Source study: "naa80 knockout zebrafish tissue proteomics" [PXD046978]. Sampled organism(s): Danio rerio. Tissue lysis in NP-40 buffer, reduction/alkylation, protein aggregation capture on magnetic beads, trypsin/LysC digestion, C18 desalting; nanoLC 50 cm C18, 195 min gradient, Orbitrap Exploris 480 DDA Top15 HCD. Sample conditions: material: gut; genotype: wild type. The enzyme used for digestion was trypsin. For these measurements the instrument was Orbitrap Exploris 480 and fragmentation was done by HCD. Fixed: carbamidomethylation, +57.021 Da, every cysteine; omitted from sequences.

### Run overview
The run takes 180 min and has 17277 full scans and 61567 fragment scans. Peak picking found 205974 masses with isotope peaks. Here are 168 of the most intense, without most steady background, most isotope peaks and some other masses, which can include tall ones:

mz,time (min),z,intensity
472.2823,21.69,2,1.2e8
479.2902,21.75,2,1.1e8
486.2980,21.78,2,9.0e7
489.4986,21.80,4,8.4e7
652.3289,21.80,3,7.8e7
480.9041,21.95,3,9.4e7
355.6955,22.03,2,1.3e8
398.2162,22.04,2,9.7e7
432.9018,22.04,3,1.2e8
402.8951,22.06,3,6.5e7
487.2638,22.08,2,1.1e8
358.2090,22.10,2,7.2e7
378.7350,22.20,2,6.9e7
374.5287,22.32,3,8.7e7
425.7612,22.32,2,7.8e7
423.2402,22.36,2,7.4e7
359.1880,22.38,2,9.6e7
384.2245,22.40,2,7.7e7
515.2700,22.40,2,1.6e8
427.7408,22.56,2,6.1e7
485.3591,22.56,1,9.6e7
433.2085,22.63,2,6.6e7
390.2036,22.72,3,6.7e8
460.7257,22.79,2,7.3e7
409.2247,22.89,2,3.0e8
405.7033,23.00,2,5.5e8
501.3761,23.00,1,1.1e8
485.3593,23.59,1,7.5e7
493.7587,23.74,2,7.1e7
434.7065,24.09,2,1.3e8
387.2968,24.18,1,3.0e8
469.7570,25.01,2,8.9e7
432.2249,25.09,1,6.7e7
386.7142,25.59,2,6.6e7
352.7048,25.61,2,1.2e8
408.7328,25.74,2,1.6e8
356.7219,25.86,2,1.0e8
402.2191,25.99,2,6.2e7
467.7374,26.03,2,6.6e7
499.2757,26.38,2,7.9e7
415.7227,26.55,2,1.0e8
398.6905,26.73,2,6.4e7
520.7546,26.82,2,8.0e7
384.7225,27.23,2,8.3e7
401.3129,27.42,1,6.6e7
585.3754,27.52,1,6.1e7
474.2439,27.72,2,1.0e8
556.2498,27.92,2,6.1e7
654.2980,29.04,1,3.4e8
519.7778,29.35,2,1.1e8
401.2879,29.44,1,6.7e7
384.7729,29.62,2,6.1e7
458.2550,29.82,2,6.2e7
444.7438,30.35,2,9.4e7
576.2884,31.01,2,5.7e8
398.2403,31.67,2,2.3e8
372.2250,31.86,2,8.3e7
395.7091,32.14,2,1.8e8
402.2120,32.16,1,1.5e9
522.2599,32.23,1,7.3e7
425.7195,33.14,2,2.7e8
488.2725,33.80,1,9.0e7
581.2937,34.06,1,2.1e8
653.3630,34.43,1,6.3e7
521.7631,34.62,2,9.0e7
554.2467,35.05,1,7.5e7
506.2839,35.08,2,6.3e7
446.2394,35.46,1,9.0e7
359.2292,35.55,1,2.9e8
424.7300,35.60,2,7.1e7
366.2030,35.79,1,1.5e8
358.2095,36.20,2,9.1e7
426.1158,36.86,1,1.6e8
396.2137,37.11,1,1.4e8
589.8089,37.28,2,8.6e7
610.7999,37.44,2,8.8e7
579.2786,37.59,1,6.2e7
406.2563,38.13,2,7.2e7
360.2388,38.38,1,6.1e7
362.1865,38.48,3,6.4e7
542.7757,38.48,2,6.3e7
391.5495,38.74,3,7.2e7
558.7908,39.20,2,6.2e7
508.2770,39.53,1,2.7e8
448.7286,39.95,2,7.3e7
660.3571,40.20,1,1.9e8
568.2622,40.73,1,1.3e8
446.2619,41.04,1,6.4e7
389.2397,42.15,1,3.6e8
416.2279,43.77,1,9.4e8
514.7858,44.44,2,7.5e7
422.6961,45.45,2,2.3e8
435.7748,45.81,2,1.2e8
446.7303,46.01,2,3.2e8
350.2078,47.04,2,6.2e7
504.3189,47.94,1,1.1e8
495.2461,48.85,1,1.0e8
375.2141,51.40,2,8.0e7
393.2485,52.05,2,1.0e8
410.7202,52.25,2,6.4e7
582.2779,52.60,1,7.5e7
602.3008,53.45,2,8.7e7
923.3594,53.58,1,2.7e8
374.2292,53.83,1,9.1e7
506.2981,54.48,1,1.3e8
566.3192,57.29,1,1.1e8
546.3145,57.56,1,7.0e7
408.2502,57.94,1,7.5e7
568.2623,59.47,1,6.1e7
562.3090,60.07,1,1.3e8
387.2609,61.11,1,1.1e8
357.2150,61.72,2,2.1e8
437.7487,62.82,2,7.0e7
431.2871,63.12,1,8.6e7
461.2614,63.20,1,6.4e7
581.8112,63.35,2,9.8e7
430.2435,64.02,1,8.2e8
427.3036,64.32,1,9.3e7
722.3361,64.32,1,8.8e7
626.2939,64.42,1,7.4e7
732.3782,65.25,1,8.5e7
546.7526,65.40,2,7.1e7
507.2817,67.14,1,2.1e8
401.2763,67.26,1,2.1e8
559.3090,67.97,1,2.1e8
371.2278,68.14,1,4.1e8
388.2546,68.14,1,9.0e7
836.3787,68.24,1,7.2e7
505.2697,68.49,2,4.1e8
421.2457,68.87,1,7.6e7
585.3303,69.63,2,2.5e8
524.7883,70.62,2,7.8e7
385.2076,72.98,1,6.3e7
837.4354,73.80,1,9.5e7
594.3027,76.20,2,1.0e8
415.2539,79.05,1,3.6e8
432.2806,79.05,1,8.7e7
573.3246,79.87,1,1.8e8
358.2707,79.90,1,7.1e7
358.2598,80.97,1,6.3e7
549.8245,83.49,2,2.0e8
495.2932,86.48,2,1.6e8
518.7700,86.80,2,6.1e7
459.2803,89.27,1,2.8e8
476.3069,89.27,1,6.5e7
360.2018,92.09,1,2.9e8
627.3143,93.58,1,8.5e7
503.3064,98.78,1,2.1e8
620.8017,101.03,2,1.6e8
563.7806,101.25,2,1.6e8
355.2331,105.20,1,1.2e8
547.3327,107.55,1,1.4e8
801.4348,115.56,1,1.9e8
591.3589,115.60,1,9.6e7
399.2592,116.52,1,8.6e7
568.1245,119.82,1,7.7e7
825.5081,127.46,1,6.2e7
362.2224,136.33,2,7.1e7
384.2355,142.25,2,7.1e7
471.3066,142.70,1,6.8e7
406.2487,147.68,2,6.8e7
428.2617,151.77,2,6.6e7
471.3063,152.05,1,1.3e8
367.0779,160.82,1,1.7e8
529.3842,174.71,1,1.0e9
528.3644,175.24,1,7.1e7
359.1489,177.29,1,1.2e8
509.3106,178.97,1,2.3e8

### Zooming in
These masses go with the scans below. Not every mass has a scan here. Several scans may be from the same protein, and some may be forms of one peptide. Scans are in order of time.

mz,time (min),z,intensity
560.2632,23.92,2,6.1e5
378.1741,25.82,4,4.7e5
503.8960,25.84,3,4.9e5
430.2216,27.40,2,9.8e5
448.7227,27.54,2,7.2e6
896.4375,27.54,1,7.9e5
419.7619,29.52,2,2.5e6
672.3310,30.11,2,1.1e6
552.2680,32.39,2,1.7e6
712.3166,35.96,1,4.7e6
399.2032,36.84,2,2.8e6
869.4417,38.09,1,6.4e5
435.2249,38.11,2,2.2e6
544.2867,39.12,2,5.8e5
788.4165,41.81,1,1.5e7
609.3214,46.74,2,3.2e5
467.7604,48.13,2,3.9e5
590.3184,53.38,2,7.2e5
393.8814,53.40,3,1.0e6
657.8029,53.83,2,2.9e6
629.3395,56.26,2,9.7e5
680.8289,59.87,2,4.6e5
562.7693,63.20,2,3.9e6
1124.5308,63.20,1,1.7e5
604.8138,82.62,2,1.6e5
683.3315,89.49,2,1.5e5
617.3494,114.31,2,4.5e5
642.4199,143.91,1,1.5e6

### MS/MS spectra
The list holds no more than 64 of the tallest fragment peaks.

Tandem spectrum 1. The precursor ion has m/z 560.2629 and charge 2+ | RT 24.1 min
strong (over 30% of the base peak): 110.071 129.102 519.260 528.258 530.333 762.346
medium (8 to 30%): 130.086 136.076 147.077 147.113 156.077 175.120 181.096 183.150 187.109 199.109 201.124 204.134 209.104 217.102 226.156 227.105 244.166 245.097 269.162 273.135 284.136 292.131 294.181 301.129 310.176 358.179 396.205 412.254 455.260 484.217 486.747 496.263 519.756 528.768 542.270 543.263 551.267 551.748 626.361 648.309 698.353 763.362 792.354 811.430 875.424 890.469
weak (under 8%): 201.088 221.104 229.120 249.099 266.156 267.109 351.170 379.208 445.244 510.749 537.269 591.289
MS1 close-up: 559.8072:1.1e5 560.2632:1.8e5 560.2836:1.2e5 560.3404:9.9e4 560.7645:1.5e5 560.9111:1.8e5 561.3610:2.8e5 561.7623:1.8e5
Assignment: M[+15.9949]PINEPAM[+15.9949]GK
Conf.: 99%
Could also be: none
From: 4-hydroxyphenylpyruvate dioxygenase (hpd, Q6TGZ5)
Peaks accounted for: 129.102 = y1-H2O, 130.086 = y1-NH3, 147.113 = y1, 181.096 = b2-CH4SO, 187.109 = y2-NH3, 204.134 = y2, 217.102 = a2, 245.097 = b2, 294.181 = b3-CH4SO, 351.170 = y3, 358.179 = b3, 455.260 = y5-CH4SO, 486.747 = y9^2+, 519.260 = y5, 537.269 = b5-CH4SO, 551.267 = precursor-H2O^2+, 551.748 = precursor-NH3^2+, 648.309 = y6, 762.346 = y7, 811.430 = y8-CH4SO, 875.424 = y8

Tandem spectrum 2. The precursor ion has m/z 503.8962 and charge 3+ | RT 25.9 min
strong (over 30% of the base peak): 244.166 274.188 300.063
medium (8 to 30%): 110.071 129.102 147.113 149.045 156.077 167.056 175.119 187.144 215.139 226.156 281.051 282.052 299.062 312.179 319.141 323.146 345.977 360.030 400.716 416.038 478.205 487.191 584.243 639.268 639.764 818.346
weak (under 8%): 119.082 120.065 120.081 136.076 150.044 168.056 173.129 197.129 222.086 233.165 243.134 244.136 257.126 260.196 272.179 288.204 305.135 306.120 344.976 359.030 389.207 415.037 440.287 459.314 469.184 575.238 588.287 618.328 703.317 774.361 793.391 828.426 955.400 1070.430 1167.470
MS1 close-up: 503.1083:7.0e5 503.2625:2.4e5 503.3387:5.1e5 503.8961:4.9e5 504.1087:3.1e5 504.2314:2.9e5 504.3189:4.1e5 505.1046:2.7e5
Assignment: LTQPDHDDFEHR
Conf.: 99%
Could also be: none
From: Apolipoprotein B-100 (apobb.2, A0A8M1RMK1)
Peaks accounted for: 110.071 = immonium H, 120.081 = immonium F, 175.119 = y1, 187.144 = a2, 197.129 = b2-H2O, 215.139 = b2, 312.179 = y2, 478.205 = y7^2+, 575.238 = y9-H2O^2+, 584.243 = y9^2+, 588.287 = y4, 639.268 = y10-H2O^2+, 639.764 = y10-NH3^2+, 703.317 = y5, 818.346 = y6, 955.400 = y7, 1070.430 = y8, 1167.470 = y9

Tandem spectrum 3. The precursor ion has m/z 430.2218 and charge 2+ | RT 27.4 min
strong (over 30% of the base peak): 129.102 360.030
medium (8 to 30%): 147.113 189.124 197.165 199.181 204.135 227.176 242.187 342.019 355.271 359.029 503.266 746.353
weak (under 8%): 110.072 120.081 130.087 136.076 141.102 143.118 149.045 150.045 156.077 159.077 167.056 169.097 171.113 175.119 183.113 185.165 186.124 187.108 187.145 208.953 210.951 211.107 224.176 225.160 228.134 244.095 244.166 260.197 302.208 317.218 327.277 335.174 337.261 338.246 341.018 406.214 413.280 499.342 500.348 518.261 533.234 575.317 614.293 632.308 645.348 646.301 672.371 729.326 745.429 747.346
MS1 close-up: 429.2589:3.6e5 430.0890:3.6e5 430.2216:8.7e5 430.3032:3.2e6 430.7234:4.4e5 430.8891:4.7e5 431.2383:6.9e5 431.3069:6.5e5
Assignment: INEPAMGK
Conf.: 99%
Could also be: none
From: 4-hydroxyphenylpyruvate dioxygenase (hpd, Q6TGZ5)
Peaks accounted for: 129.102 = y1-H2O, 130.087 = y1-NH3, 147.113 = y1, 186.124 = y2-H2O, 187.108 = y2-NH3, 204.135 = y2, 211.107 = b2-NH3, 228.134 = b2, 335.174 = y3, 406.214 = y4, 503.266 = y5, 614.293 = y6-H2O, 632.308 = y6, 729.326 = y7-NH3, 746.353 = y7

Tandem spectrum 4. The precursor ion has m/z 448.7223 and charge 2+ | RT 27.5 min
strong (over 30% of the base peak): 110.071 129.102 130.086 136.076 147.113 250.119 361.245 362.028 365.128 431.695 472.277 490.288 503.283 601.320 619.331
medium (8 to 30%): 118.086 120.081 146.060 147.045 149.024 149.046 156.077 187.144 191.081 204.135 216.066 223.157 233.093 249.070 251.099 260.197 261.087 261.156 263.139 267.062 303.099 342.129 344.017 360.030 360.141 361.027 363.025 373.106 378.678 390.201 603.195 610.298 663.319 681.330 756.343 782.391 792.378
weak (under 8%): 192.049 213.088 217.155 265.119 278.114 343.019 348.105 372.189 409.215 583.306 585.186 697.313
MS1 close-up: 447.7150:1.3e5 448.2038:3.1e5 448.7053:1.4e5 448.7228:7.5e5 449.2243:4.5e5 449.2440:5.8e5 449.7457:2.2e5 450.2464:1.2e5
Assignment: NYEETIK
Conf.: 99%
Could also be: none
From: 4-hydroxyphenylpyruvate dioxygenase (hpd, Q6TGZ5)
Peaks accounted for: 129.102 = y1-H2O, 130.086 = y1-NH3, 136.076 = immonium Y, 147.113 = y1, 250.119 = a2, 260.197 = y2, 261.087 = b2-NH3, 278.114 = b2, 342.129 = internal EET-H2O, 360.141 = internal EET, 361.245 = y3, 472.277 = y4-H2O, 490.288 = y4, 601.320 = y5-H2O, 619.331 = y5, 782.391 = y6

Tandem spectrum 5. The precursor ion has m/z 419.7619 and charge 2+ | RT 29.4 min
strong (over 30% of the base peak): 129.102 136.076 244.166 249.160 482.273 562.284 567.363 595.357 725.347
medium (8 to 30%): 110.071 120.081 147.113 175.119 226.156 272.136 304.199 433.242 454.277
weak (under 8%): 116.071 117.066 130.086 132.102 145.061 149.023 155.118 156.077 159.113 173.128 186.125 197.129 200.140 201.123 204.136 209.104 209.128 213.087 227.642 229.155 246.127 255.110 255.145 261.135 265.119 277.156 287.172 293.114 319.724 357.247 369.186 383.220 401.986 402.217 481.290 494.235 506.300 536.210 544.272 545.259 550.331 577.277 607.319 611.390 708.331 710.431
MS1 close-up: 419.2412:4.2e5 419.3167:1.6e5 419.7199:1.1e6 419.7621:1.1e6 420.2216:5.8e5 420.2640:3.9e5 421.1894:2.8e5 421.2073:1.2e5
Assignment: RDPLLPK
Conf.: 95%
Could also be: none
From: 4-hydroxyphenylpyruvate dioxygenase (hpd, Q6TGZ5)
Peaks accounted for: 129.102 = y1-H2O, 130.086 = y1-NH3, 147.113 = y1, 226.156 = y2-H2O, 244.166 = y2, 255.110 = b2-NH3, 272.136 = b2, 357.247 = y3, 369.186 = b3, 454.277 = a4, 482.273 = b4, 567.363 = a5, 595.357 = b5

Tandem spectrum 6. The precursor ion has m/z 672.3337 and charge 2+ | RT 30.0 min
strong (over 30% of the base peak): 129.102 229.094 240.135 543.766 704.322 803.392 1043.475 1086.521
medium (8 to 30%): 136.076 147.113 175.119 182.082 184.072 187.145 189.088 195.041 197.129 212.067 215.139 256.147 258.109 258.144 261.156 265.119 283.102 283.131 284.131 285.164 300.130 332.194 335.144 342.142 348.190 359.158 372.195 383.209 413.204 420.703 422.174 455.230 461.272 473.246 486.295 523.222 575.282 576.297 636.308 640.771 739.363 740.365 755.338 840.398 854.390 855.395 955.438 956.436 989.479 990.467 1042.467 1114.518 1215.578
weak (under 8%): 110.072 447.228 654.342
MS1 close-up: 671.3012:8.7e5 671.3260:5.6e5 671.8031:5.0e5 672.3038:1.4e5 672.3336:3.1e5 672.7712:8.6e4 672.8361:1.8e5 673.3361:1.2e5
Assignment: KEPWVEQDAGGK
Conf.: 99%
Could also be: none
From: 4-hydroxyphenylpyruvate dioxygenase (hpd, Q6TGZ5)
Peaks accounted for: 129.102 = y1-H2O, 147.113 = y1, 240.135 = b2-H2O, 258.144 = b2, 261.156 = y3, 332.194 = y4, 383.209 = internal PWV, 447.228 = y5, 543.766 = y10^2+, 575.282 = y6, 704.322 = y7, 755.338 = internal PWVEQD, 803.392 = y8, 989.479 = y9, 1086.521 = y10, 1215.578 = y11

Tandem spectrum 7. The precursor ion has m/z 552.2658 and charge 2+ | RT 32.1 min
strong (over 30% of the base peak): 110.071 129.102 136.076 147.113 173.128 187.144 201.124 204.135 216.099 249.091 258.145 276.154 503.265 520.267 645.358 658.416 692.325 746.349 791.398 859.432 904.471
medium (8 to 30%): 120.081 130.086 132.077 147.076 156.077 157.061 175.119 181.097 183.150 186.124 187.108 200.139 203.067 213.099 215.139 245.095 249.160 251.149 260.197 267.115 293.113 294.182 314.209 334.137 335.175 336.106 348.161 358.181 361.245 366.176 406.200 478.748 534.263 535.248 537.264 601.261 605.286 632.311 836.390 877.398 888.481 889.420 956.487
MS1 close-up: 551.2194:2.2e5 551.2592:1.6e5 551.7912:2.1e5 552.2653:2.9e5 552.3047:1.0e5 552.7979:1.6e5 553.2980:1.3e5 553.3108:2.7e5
Compared with scan 1, this peptide measures about 15.99 Da lighter. The peaks in common include that scan's b2, b3, y1 and y2. Shifted by that mass: scan 1's y3 to 335.175, y5 to 503.265, y6 to 632.311, y7 to 746.349, y8 to 859.432.
Assignment: M[+15.9949]PINEPAMGK
Conf.: 99%
Could also be: none
From: 4-hydroxyphenylpyruvate dioxygenase (hpd, Q6TGZ5)
Peaks accounted for: 129.102 = y1-H2O, 130.086 = y1-NH3, 147.113 = y1, 181.097 = b2-CH4SO, 186.124 = y2-H2O, 187.108 = y2-NH3, 204.135 = y2, 245.095 = b2, 294.182 = b3-CH4SO, 335.175 = y3, 358.181 = b3, 478.748 = y9^2+, 503.265 = y5, 520.267 = precursor-CH4SO^2+, 537.264 = b5-CH4SO, 601.261 = b5, 632.311 = y6, 746.349 = y7, 859.432 = y8, 956.487 = y9

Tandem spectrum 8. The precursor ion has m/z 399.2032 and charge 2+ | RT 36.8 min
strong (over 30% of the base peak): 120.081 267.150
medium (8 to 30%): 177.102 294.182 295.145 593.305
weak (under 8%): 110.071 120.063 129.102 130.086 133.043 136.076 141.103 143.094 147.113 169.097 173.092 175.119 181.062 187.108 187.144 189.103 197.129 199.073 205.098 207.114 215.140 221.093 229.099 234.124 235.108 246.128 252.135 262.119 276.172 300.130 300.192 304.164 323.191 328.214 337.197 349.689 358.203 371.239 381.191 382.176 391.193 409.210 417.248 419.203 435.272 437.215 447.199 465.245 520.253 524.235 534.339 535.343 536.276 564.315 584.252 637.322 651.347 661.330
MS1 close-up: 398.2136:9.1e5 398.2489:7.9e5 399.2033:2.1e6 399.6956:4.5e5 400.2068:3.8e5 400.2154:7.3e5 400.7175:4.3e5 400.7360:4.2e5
Assignment: GFGAGNFK
Conf.: 95%
Could also be: none
From: 4-hydroxyphenylpyruvate dioxygenase (hpd, Q6TGZ5)
Peaks accounted for: 120.081 = immonium F, 129.102 = y1-H2O, 130.086 = y1-NH3, 147.113 = y1, 177.102 = a2, 205.098 = b2, 234.124 = a3, 262.119 = b3, 276.172 = y2-H2O, 294.182 = y2, 300.130 = internal GAGN, 391.193 = y3-NH3, 465.245 = y4, 593.305 = y6

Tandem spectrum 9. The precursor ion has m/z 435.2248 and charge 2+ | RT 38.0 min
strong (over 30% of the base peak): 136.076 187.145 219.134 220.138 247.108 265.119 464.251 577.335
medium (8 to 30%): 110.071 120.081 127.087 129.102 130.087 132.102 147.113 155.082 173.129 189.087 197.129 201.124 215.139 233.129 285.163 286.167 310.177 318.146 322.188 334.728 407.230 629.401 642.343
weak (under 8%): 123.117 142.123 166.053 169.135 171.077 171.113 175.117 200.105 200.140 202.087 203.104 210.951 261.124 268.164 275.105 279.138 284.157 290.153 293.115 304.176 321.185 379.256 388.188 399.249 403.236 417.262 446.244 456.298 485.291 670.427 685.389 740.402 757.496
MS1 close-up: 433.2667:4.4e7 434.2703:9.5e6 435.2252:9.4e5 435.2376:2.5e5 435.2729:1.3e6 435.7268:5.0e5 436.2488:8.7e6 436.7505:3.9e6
Assignment: EYLGPYK
Conf.: 99%
Could also be: none
From: 4-hydroxyphenylpyruvate dioxygenase (hpd, Q6TGZ5)
Peaks accounted for: 129.102 = y1-H2O, 130.087 = y1-NH3, 136.076 = immonium Y, 147.113 = y1, 265.119 = a2, 268.164 = internal LGP, 275.105 = b2-H2O, 293.115 = b2, 310.177 = y2, 318.146 = internal GPY, 388.188 = b3-H2O, 407.230 = y3, 446.244 = y4-H2O, 464.251 = y4, 577.335 = y5, 740.402 = y6

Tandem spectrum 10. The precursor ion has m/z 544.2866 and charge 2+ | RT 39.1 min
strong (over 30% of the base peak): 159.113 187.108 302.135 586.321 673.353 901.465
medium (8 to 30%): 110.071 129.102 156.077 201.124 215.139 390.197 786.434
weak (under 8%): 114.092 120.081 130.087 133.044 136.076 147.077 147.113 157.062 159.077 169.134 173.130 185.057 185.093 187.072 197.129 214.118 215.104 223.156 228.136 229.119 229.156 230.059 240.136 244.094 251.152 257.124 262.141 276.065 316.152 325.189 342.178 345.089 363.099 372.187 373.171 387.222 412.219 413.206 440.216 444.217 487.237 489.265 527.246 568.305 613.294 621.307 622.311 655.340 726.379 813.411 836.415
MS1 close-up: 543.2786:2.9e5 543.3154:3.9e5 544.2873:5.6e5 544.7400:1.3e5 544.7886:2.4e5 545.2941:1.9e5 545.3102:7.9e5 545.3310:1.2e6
Assignment: SVDISPVQDK
Conf.: 99%
Could also be: none
From: Apolipoprotein B-100 (apobb.2, A0A8M1RMK1)
Peaks accounted for: 129.102 = y1-H2O, 130.087 = y1-NH3, 147.113 = y1, 159.113 = a2, 169.134 = internal PV-CO, 173.130 = internal IS-CO, 185.093 = internal SP, 187.108 = b2, 197.129 = internal PV, 201.124 = internal IS, 215.104 = internal VD, 228.136 = internal VQ, 229.119 = internal DI, 244.094 = internal QD, 262.141 = y2, 302.135 = b3, 316.152 = internal DIS, 325.189 = internal PVQ, 372.187 = y3-H2O, 373.171 = y3-NH3, 390.197 = y3, 412.219 = internal SPVQ, 413.206 = internal DISP, 440.216 = internal PVQD, 489.265 = y4, 568.305 = y5-H2O, 586.321 = y5, 655.340 = y6-H2O, 673.353 = y6, 786.434 = y7, 901.465 = y8

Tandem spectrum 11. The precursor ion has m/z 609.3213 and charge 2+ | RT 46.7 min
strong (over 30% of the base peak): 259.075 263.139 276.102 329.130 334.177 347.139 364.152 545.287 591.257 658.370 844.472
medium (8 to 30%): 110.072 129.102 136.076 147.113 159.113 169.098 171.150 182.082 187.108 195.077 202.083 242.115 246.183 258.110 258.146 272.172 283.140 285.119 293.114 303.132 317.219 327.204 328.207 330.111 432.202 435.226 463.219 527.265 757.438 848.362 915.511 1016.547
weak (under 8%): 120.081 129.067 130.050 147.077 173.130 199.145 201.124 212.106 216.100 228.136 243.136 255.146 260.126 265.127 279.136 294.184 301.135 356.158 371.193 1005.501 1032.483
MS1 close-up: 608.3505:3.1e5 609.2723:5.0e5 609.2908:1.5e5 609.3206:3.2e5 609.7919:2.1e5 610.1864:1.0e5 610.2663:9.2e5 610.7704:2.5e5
Assignment: SNTASVIICPR
Conf.: 99%
Could also be: none
From: Apolipoprotein B-100 (apobb.2, A0A8M1RMK1)
Peaks accounted for: 202.083 = b2, 242.115 = internal TAS-H2O, 255.146 = y2-NH3, 258.146 = internal ASV, 260.126 = internal TAS, 272.172 = y2, 285.119 = b3-H2O, 303.132 = b3, 356.158 = b4-H2O, 432.202 = y3, 545.287 = y4, 658.370 = y5, 757.438 = y6, 844.472 = y7, 915.511 = y8, 1016.547 = y9

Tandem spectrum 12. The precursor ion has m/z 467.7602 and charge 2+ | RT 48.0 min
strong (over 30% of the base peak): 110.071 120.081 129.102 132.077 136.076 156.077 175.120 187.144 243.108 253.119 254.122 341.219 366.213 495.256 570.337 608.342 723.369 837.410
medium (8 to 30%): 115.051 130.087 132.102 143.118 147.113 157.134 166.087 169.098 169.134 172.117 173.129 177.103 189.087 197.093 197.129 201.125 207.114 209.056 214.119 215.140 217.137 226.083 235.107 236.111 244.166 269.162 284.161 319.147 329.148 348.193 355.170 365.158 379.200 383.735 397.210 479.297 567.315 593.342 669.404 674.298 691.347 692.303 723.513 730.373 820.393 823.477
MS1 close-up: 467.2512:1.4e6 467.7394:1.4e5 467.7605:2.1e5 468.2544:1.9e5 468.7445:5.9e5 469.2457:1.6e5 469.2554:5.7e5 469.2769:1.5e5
Assignment: NQVNIPLH
Conf.: 99%
Could also be: none
From: Apolipoprotein B-100 (apobb.2, A0A8M1RMK1)
Peaks accounted for: 110.071 = immonium H, 156.077 = y1, 226.083 = b2-NH3, 243.108 = b2, 269.162 = y2, 366.213 = y3, 479.297 = y4, 593.342 = y5

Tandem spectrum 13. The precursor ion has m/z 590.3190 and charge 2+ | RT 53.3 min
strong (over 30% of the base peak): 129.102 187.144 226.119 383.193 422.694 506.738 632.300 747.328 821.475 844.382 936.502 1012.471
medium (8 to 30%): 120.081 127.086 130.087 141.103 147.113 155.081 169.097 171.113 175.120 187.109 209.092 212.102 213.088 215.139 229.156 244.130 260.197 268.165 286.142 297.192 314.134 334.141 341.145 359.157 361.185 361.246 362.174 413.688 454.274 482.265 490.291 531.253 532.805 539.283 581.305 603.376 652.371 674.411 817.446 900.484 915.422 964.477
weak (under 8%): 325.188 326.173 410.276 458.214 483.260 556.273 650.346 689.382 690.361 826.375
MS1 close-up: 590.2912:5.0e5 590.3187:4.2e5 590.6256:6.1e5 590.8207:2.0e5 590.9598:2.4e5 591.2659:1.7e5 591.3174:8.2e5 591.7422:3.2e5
Assignment: DKDFAIETIK
Conf.: 99%
Could also be: none
From: inorganic diphosphatase (ppa1b, Q568N9)
Peaks accounted for: 120.081 = immonium F, 129.102 = y1-H2O, 130.087 = y1-NH3, 147.113 = y1, 226.119 = b2-H2O, 244.130 = b2, 260.197 = y2, 334.141 = internal DFA, 341.145 = b3-H2O, 359.157 = b3, 361.246 = y3, 490.291 = y4, 532.805 = y9^2+, 581.305 = precursor-H2O^2+, 603.376 = y5, 674.411 = y6, 821.475 = y7, 936.502 = y8

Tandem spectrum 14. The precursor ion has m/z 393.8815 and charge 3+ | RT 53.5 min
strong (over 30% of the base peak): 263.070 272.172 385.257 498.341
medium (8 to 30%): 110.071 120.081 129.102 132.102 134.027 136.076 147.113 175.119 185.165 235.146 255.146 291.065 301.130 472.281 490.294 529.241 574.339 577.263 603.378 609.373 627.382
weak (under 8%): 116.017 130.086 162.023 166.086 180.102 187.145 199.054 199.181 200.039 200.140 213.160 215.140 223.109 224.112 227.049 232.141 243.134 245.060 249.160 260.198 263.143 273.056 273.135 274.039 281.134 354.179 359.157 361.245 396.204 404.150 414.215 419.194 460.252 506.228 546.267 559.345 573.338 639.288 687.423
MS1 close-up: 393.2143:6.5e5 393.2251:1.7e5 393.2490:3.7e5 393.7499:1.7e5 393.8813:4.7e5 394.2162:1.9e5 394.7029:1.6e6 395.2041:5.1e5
The same neutral mass as scan 13, at another charge and at about the same time. Shared peaks include scan 13's b3, y1, y2, y3, y4 and y5.
Assignment: DKDFAIETIK
Conf.: 90%
Could also be: none
From: inorganic diphosphatase (ppa1b, Q568N9)
Peaks accounted for: 120.081 = immonium F, 129.102 = y1-H2O, 130.086 = y1-NH3, 147.113 = y1, 260.198 = y2, 359.157 = b3, 361.245 = y3, 472.281 = y4-H2O, 490.294 = y4, 506.228 = b4, 577.263 = b5, 603.378 = y5

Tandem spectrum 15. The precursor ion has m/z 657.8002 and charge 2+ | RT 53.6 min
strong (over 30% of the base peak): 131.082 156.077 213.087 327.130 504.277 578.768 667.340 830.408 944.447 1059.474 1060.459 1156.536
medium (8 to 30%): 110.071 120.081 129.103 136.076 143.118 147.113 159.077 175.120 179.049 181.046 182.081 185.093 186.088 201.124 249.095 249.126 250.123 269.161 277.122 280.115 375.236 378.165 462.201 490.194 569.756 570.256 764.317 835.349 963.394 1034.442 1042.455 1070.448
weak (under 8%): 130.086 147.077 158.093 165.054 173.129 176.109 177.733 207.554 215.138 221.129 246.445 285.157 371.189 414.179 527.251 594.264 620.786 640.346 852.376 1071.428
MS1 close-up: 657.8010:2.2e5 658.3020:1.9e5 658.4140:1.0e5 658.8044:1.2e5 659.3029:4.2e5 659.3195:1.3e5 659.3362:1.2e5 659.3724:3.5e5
Assignment: SAPDNYYESLR
Conf.: 99%
Could also be: none
From: 4-hydroxyphenylpyruvate dioxygenase (hpd, Q6TGZ5)
Peaks accounted for: 131.082 = a2, 136.076 = immonium Y, 158.093 = y1-NH3, 159.077 = b2, 173.129 = internal SL-CO, 175.120 = y1, 185.093 = internal PD-CO, 201.124 = internal SL, 213.087 = internal PD, 327.130 = internal PDN, 375.236 = y3, 490.194 = internal PDNY, 504.277 = y4, 569.756 = y9-H2O^2+, 570.256 = y9-NH3^2+, 578.768 = y9^2+, 667.340 = y5, 830.408 = y6, 944.447 = y7, 1042.455 = y8-NH3, 1059.474 = y8, 1156.536 = y9

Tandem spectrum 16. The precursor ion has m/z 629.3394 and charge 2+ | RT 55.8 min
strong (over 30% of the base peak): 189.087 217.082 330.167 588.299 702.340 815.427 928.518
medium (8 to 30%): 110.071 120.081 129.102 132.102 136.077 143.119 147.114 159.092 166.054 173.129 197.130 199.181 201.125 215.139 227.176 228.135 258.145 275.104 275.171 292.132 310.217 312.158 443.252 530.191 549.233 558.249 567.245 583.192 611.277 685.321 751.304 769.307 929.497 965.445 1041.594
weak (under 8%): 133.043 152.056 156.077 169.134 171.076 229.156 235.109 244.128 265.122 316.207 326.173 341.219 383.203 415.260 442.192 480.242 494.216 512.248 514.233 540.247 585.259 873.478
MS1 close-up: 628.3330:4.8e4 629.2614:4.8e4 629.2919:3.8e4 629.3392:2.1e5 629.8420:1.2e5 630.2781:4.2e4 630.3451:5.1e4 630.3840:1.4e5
Assignment: SELLLNPSEQK
Conf.: 99%
Could also be: none
From: Apolipoprotein B-100 (apobb.2, A0A8M1RMK1)
Peaks accounted for: 129.102 = y1-H2O, 147.114 = y1, 189.087 = a2, 199.181 = internal LL-CO, 217.082 = b2, 227.176 = internal LL, 228.135 = internal LN, 258.145 = y2-NH3, 275.171 = y2, 312.158 = b3-H2O, 330.167 = b3, 341.219 = internal LLN, 442.192 = internal PSEQ, 443.252 = b4, 588.299 = y5, 685.321 = y6-NH3, 702.340 = y6, 815.427 = y7, 928.518 = y8, 1041.594 = y9

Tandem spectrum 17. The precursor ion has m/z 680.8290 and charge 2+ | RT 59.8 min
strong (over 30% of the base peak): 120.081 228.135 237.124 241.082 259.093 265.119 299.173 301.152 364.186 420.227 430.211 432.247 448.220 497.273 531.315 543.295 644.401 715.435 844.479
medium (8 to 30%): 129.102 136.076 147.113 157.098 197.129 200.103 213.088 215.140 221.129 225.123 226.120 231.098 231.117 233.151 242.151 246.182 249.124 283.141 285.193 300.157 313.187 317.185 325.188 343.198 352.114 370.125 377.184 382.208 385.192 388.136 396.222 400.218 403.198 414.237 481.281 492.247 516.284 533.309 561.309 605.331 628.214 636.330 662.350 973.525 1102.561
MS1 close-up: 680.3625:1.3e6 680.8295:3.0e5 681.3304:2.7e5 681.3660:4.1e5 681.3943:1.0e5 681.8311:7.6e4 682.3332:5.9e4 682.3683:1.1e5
Assignment: EEEEEALVGEVK
Conf.: 99%
Could also be: none
From: Translocon-associated protein subunit alpha isoform X1 (ssr1, A0AC58IPQ8)
Peaks accounted for: 129.102 = y1-H2O, 147.113 = y1, 231.098 = a2, 241.082 = b2-H2O, 246.182 = y2, 259.093 = b2, 370.125 = b3-H2O, 388.136 = b3, 414.237 = y4-H2O, 432.247 = y4, 531.315 = y5, 628.214 = b5-H2O, 644.401 = y6, 715.435 = y7, 844.479 = y8, 973.525 = y9, 1102.561 = y10

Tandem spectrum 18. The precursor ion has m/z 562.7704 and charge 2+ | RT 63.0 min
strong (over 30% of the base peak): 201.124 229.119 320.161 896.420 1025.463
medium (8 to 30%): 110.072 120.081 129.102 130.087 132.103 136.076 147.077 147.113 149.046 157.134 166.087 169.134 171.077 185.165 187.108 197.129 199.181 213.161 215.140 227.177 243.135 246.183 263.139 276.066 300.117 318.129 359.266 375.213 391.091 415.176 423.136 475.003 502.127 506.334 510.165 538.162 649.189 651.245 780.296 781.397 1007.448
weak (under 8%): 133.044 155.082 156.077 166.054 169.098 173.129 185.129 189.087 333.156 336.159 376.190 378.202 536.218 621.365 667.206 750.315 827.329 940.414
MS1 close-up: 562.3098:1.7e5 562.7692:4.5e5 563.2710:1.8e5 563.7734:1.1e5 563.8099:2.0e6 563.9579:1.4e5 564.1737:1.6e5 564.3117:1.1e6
Assignment: VEDCDFLVK
Conf.: 99%
Could also be: none
From: 4-hydroxyphenylpyruvate dioxygenase (hpd, Q6TGZ5)
Peaks accounted for: 120.081 = immonium F, 129.102 = y1-H2O, 130.087 = y1-NH3, 133.044 = immonium C(cam), 147.113 = y1, 185.165 = internal LV-CO, 201.124 = a2, 213.161 = internal LV, 229.119 = b2, 246.183 = y2, 276.066 = internal DC, 359.266 = y3, 376.190 = internal DFL, 391.091 = internal DCD, 423.136 = internal CDF, 506.334 = y4, 536.218 = internal CDFL, 538.162 = internal DCDF, 621.365 = y5, 781.397 = y6, 896.420 = y7, 1007.448 = y8-H2O, 1025.463 = y8

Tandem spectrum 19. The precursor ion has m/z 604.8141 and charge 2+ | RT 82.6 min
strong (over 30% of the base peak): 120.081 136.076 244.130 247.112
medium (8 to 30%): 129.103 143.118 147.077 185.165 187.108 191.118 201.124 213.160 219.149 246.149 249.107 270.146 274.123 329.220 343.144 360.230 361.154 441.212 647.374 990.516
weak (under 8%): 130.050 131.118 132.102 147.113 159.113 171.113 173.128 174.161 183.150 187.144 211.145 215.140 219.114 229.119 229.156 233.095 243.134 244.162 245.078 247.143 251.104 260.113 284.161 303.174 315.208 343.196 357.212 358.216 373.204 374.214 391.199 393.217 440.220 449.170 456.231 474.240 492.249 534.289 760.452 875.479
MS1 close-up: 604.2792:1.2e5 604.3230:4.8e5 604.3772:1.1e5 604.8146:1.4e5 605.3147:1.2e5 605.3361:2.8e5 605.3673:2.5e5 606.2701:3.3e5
Assignment: AFDDILTNTAK
Conf.: 85%
Could also be: none
From: Apolipoprotein B-100 (apobb.2, A0A8M1RMK1)
Peaks accounted for: 120.081 = immonium F, 129.103 = y1-H2O, 147.113 = y1, 191.118 = a2, 201.124 = y2-NH3, 219.114 = b2, 449.170 = b4, 534.289 = y5, 647.374 = y6, 760.452 = y7, 875.479 = y8, 990.516 = y9

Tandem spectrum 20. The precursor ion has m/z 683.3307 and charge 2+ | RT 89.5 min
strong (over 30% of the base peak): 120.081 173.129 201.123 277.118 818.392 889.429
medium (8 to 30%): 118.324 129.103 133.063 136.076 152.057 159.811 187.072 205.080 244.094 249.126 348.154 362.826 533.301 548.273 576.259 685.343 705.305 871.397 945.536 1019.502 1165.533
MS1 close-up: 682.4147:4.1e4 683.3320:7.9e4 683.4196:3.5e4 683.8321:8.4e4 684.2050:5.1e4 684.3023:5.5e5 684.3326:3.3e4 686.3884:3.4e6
Assignment: SLFEAIEKDQDA
Conf.: 99%
Could also be: none
From: 4-hydroxyphenylpyruvate dioxygenase (hpd, Q6TGZ5)
Peaks accounted for: 120.081 = immonium F, 173.129 = a2, 187.072 = y2-H2O, 201.123 = b2, 205.080 = y2, 244.094 = internal DQ, 277.118 = internal FE, 348.154 = internal FEA, 548.273 = b5, 576.259 = y5, 705.305 = y6, 818.392 = y7, 889.429 = y8, 1165.533 = y10

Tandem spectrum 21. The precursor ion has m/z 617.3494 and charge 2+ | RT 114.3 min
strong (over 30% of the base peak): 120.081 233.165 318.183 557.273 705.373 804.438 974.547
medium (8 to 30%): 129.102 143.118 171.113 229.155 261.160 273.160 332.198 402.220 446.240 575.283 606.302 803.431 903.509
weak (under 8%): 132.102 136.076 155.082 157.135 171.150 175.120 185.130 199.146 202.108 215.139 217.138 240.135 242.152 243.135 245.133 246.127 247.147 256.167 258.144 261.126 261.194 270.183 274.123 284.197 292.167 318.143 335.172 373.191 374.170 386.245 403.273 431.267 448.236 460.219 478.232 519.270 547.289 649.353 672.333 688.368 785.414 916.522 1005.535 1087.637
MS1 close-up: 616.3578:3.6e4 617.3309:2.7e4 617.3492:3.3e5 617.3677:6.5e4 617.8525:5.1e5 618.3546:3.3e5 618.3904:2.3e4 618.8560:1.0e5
Assignment: GLFLPGYKEPL
Conf.: 99%
Could also be: none
From: 4-hydroxyphenylpyruvate dioxygenase (hpd, Q6TGZ5)
Peaks accounted for: 120.081 = immonium F, 132.102 = y1, 136.076 = immonium Y, 143.118 = a2, 171.113 = b2, 229.155 = y2, 318.143 = internal PGY, 318.183 = b3, 402.220 = y7^2+, 403.273 = a4, 431.267 = b4, 446.240 = internal PGYK, 478.232 = internal GYKE, 575.283 = internal PGYKE, 649.353 = y5, 672.333 = internal PGYKEP, 688.368 = y6-H2O, 785.414 = y7-H2O, 803.431 = y7, 916.522 = y8, 1005.535 = b9

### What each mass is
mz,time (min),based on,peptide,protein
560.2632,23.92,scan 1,M[+15.9949]PINEPAM[+15.9949]GK,hpd
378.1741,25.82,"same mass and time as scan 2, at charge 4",LTQPDHDDFEHR,apobb.2
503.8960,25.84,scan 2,LTQPDHDDFEHR,apobb.2
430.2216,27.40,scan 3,INEPAMGK,hpd
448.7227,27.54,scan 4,NYEETIK,hpd
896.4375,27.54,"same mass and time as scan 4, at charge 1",NYEETIK,hpd
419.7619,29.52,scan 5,RDPLLPK,hpd
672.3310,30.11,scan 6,KEPWVEQDAGGK,hpd
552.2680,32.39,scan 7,M[+15.9949]PINEPAMGK,hpd
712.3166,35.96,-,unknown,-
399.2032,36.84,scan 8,GFGAGNFK,hpd
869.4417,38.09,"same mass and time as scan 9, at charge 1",EYLGPYK,hpd
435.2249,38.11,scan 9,EYLGPYK,hpd
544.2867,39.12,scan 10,SVDISPVQDK,apobb.2
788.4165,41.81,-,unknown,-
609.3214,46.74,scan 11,SNTASVIICPR,apobb.2
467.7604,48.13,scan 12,NQVNIPLH,apobb.2
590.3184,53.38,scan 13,DKDFAIETIK,ppa1b
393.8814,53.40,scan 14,DKDFAIETIK,ppa1b
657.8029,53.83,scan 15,SAPDNYYESLR,hpd
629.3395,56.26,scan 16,SELLLNPSEQK,apobb.2
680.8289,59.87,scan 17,EEEEEALVGEVK,ssr1
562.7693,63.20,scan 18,VEDCDFLVK,hpd
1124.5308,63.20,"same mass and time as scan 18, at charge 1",VEDCDFLVK,hpd
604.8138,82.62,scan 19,AFDDILTNTAK,apobb.2
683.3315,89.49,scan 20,SLFEAIEKDQDA,hpd
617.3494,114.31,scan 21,GLFLPGYKEPL,hpd
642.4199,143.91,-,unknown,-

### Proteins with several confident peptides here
- Scans 1, 3, 4, 5, 6, 7, 8, 9, 15, 18, 20 and 21: 11 peptides of 4-hydroxyphenylpyruvate dioxygenase (hpd, Q6TGZ5). These scans cover residues 100-108, 119-130, 148-165, 167-173, 232-248, 291-301 and 359-378 of its 397 residues.
- Scans 2, 10, 11, 12, 16 and 19: 6 peptides of Apolipoprotein B-100 (apobb.2, A0A8M1RMK1). These scans cover residues 280-289, 1386-1396, 1639-1649, 1977-1984, 2123-2133 and 2548-2559 of its 2633 residues.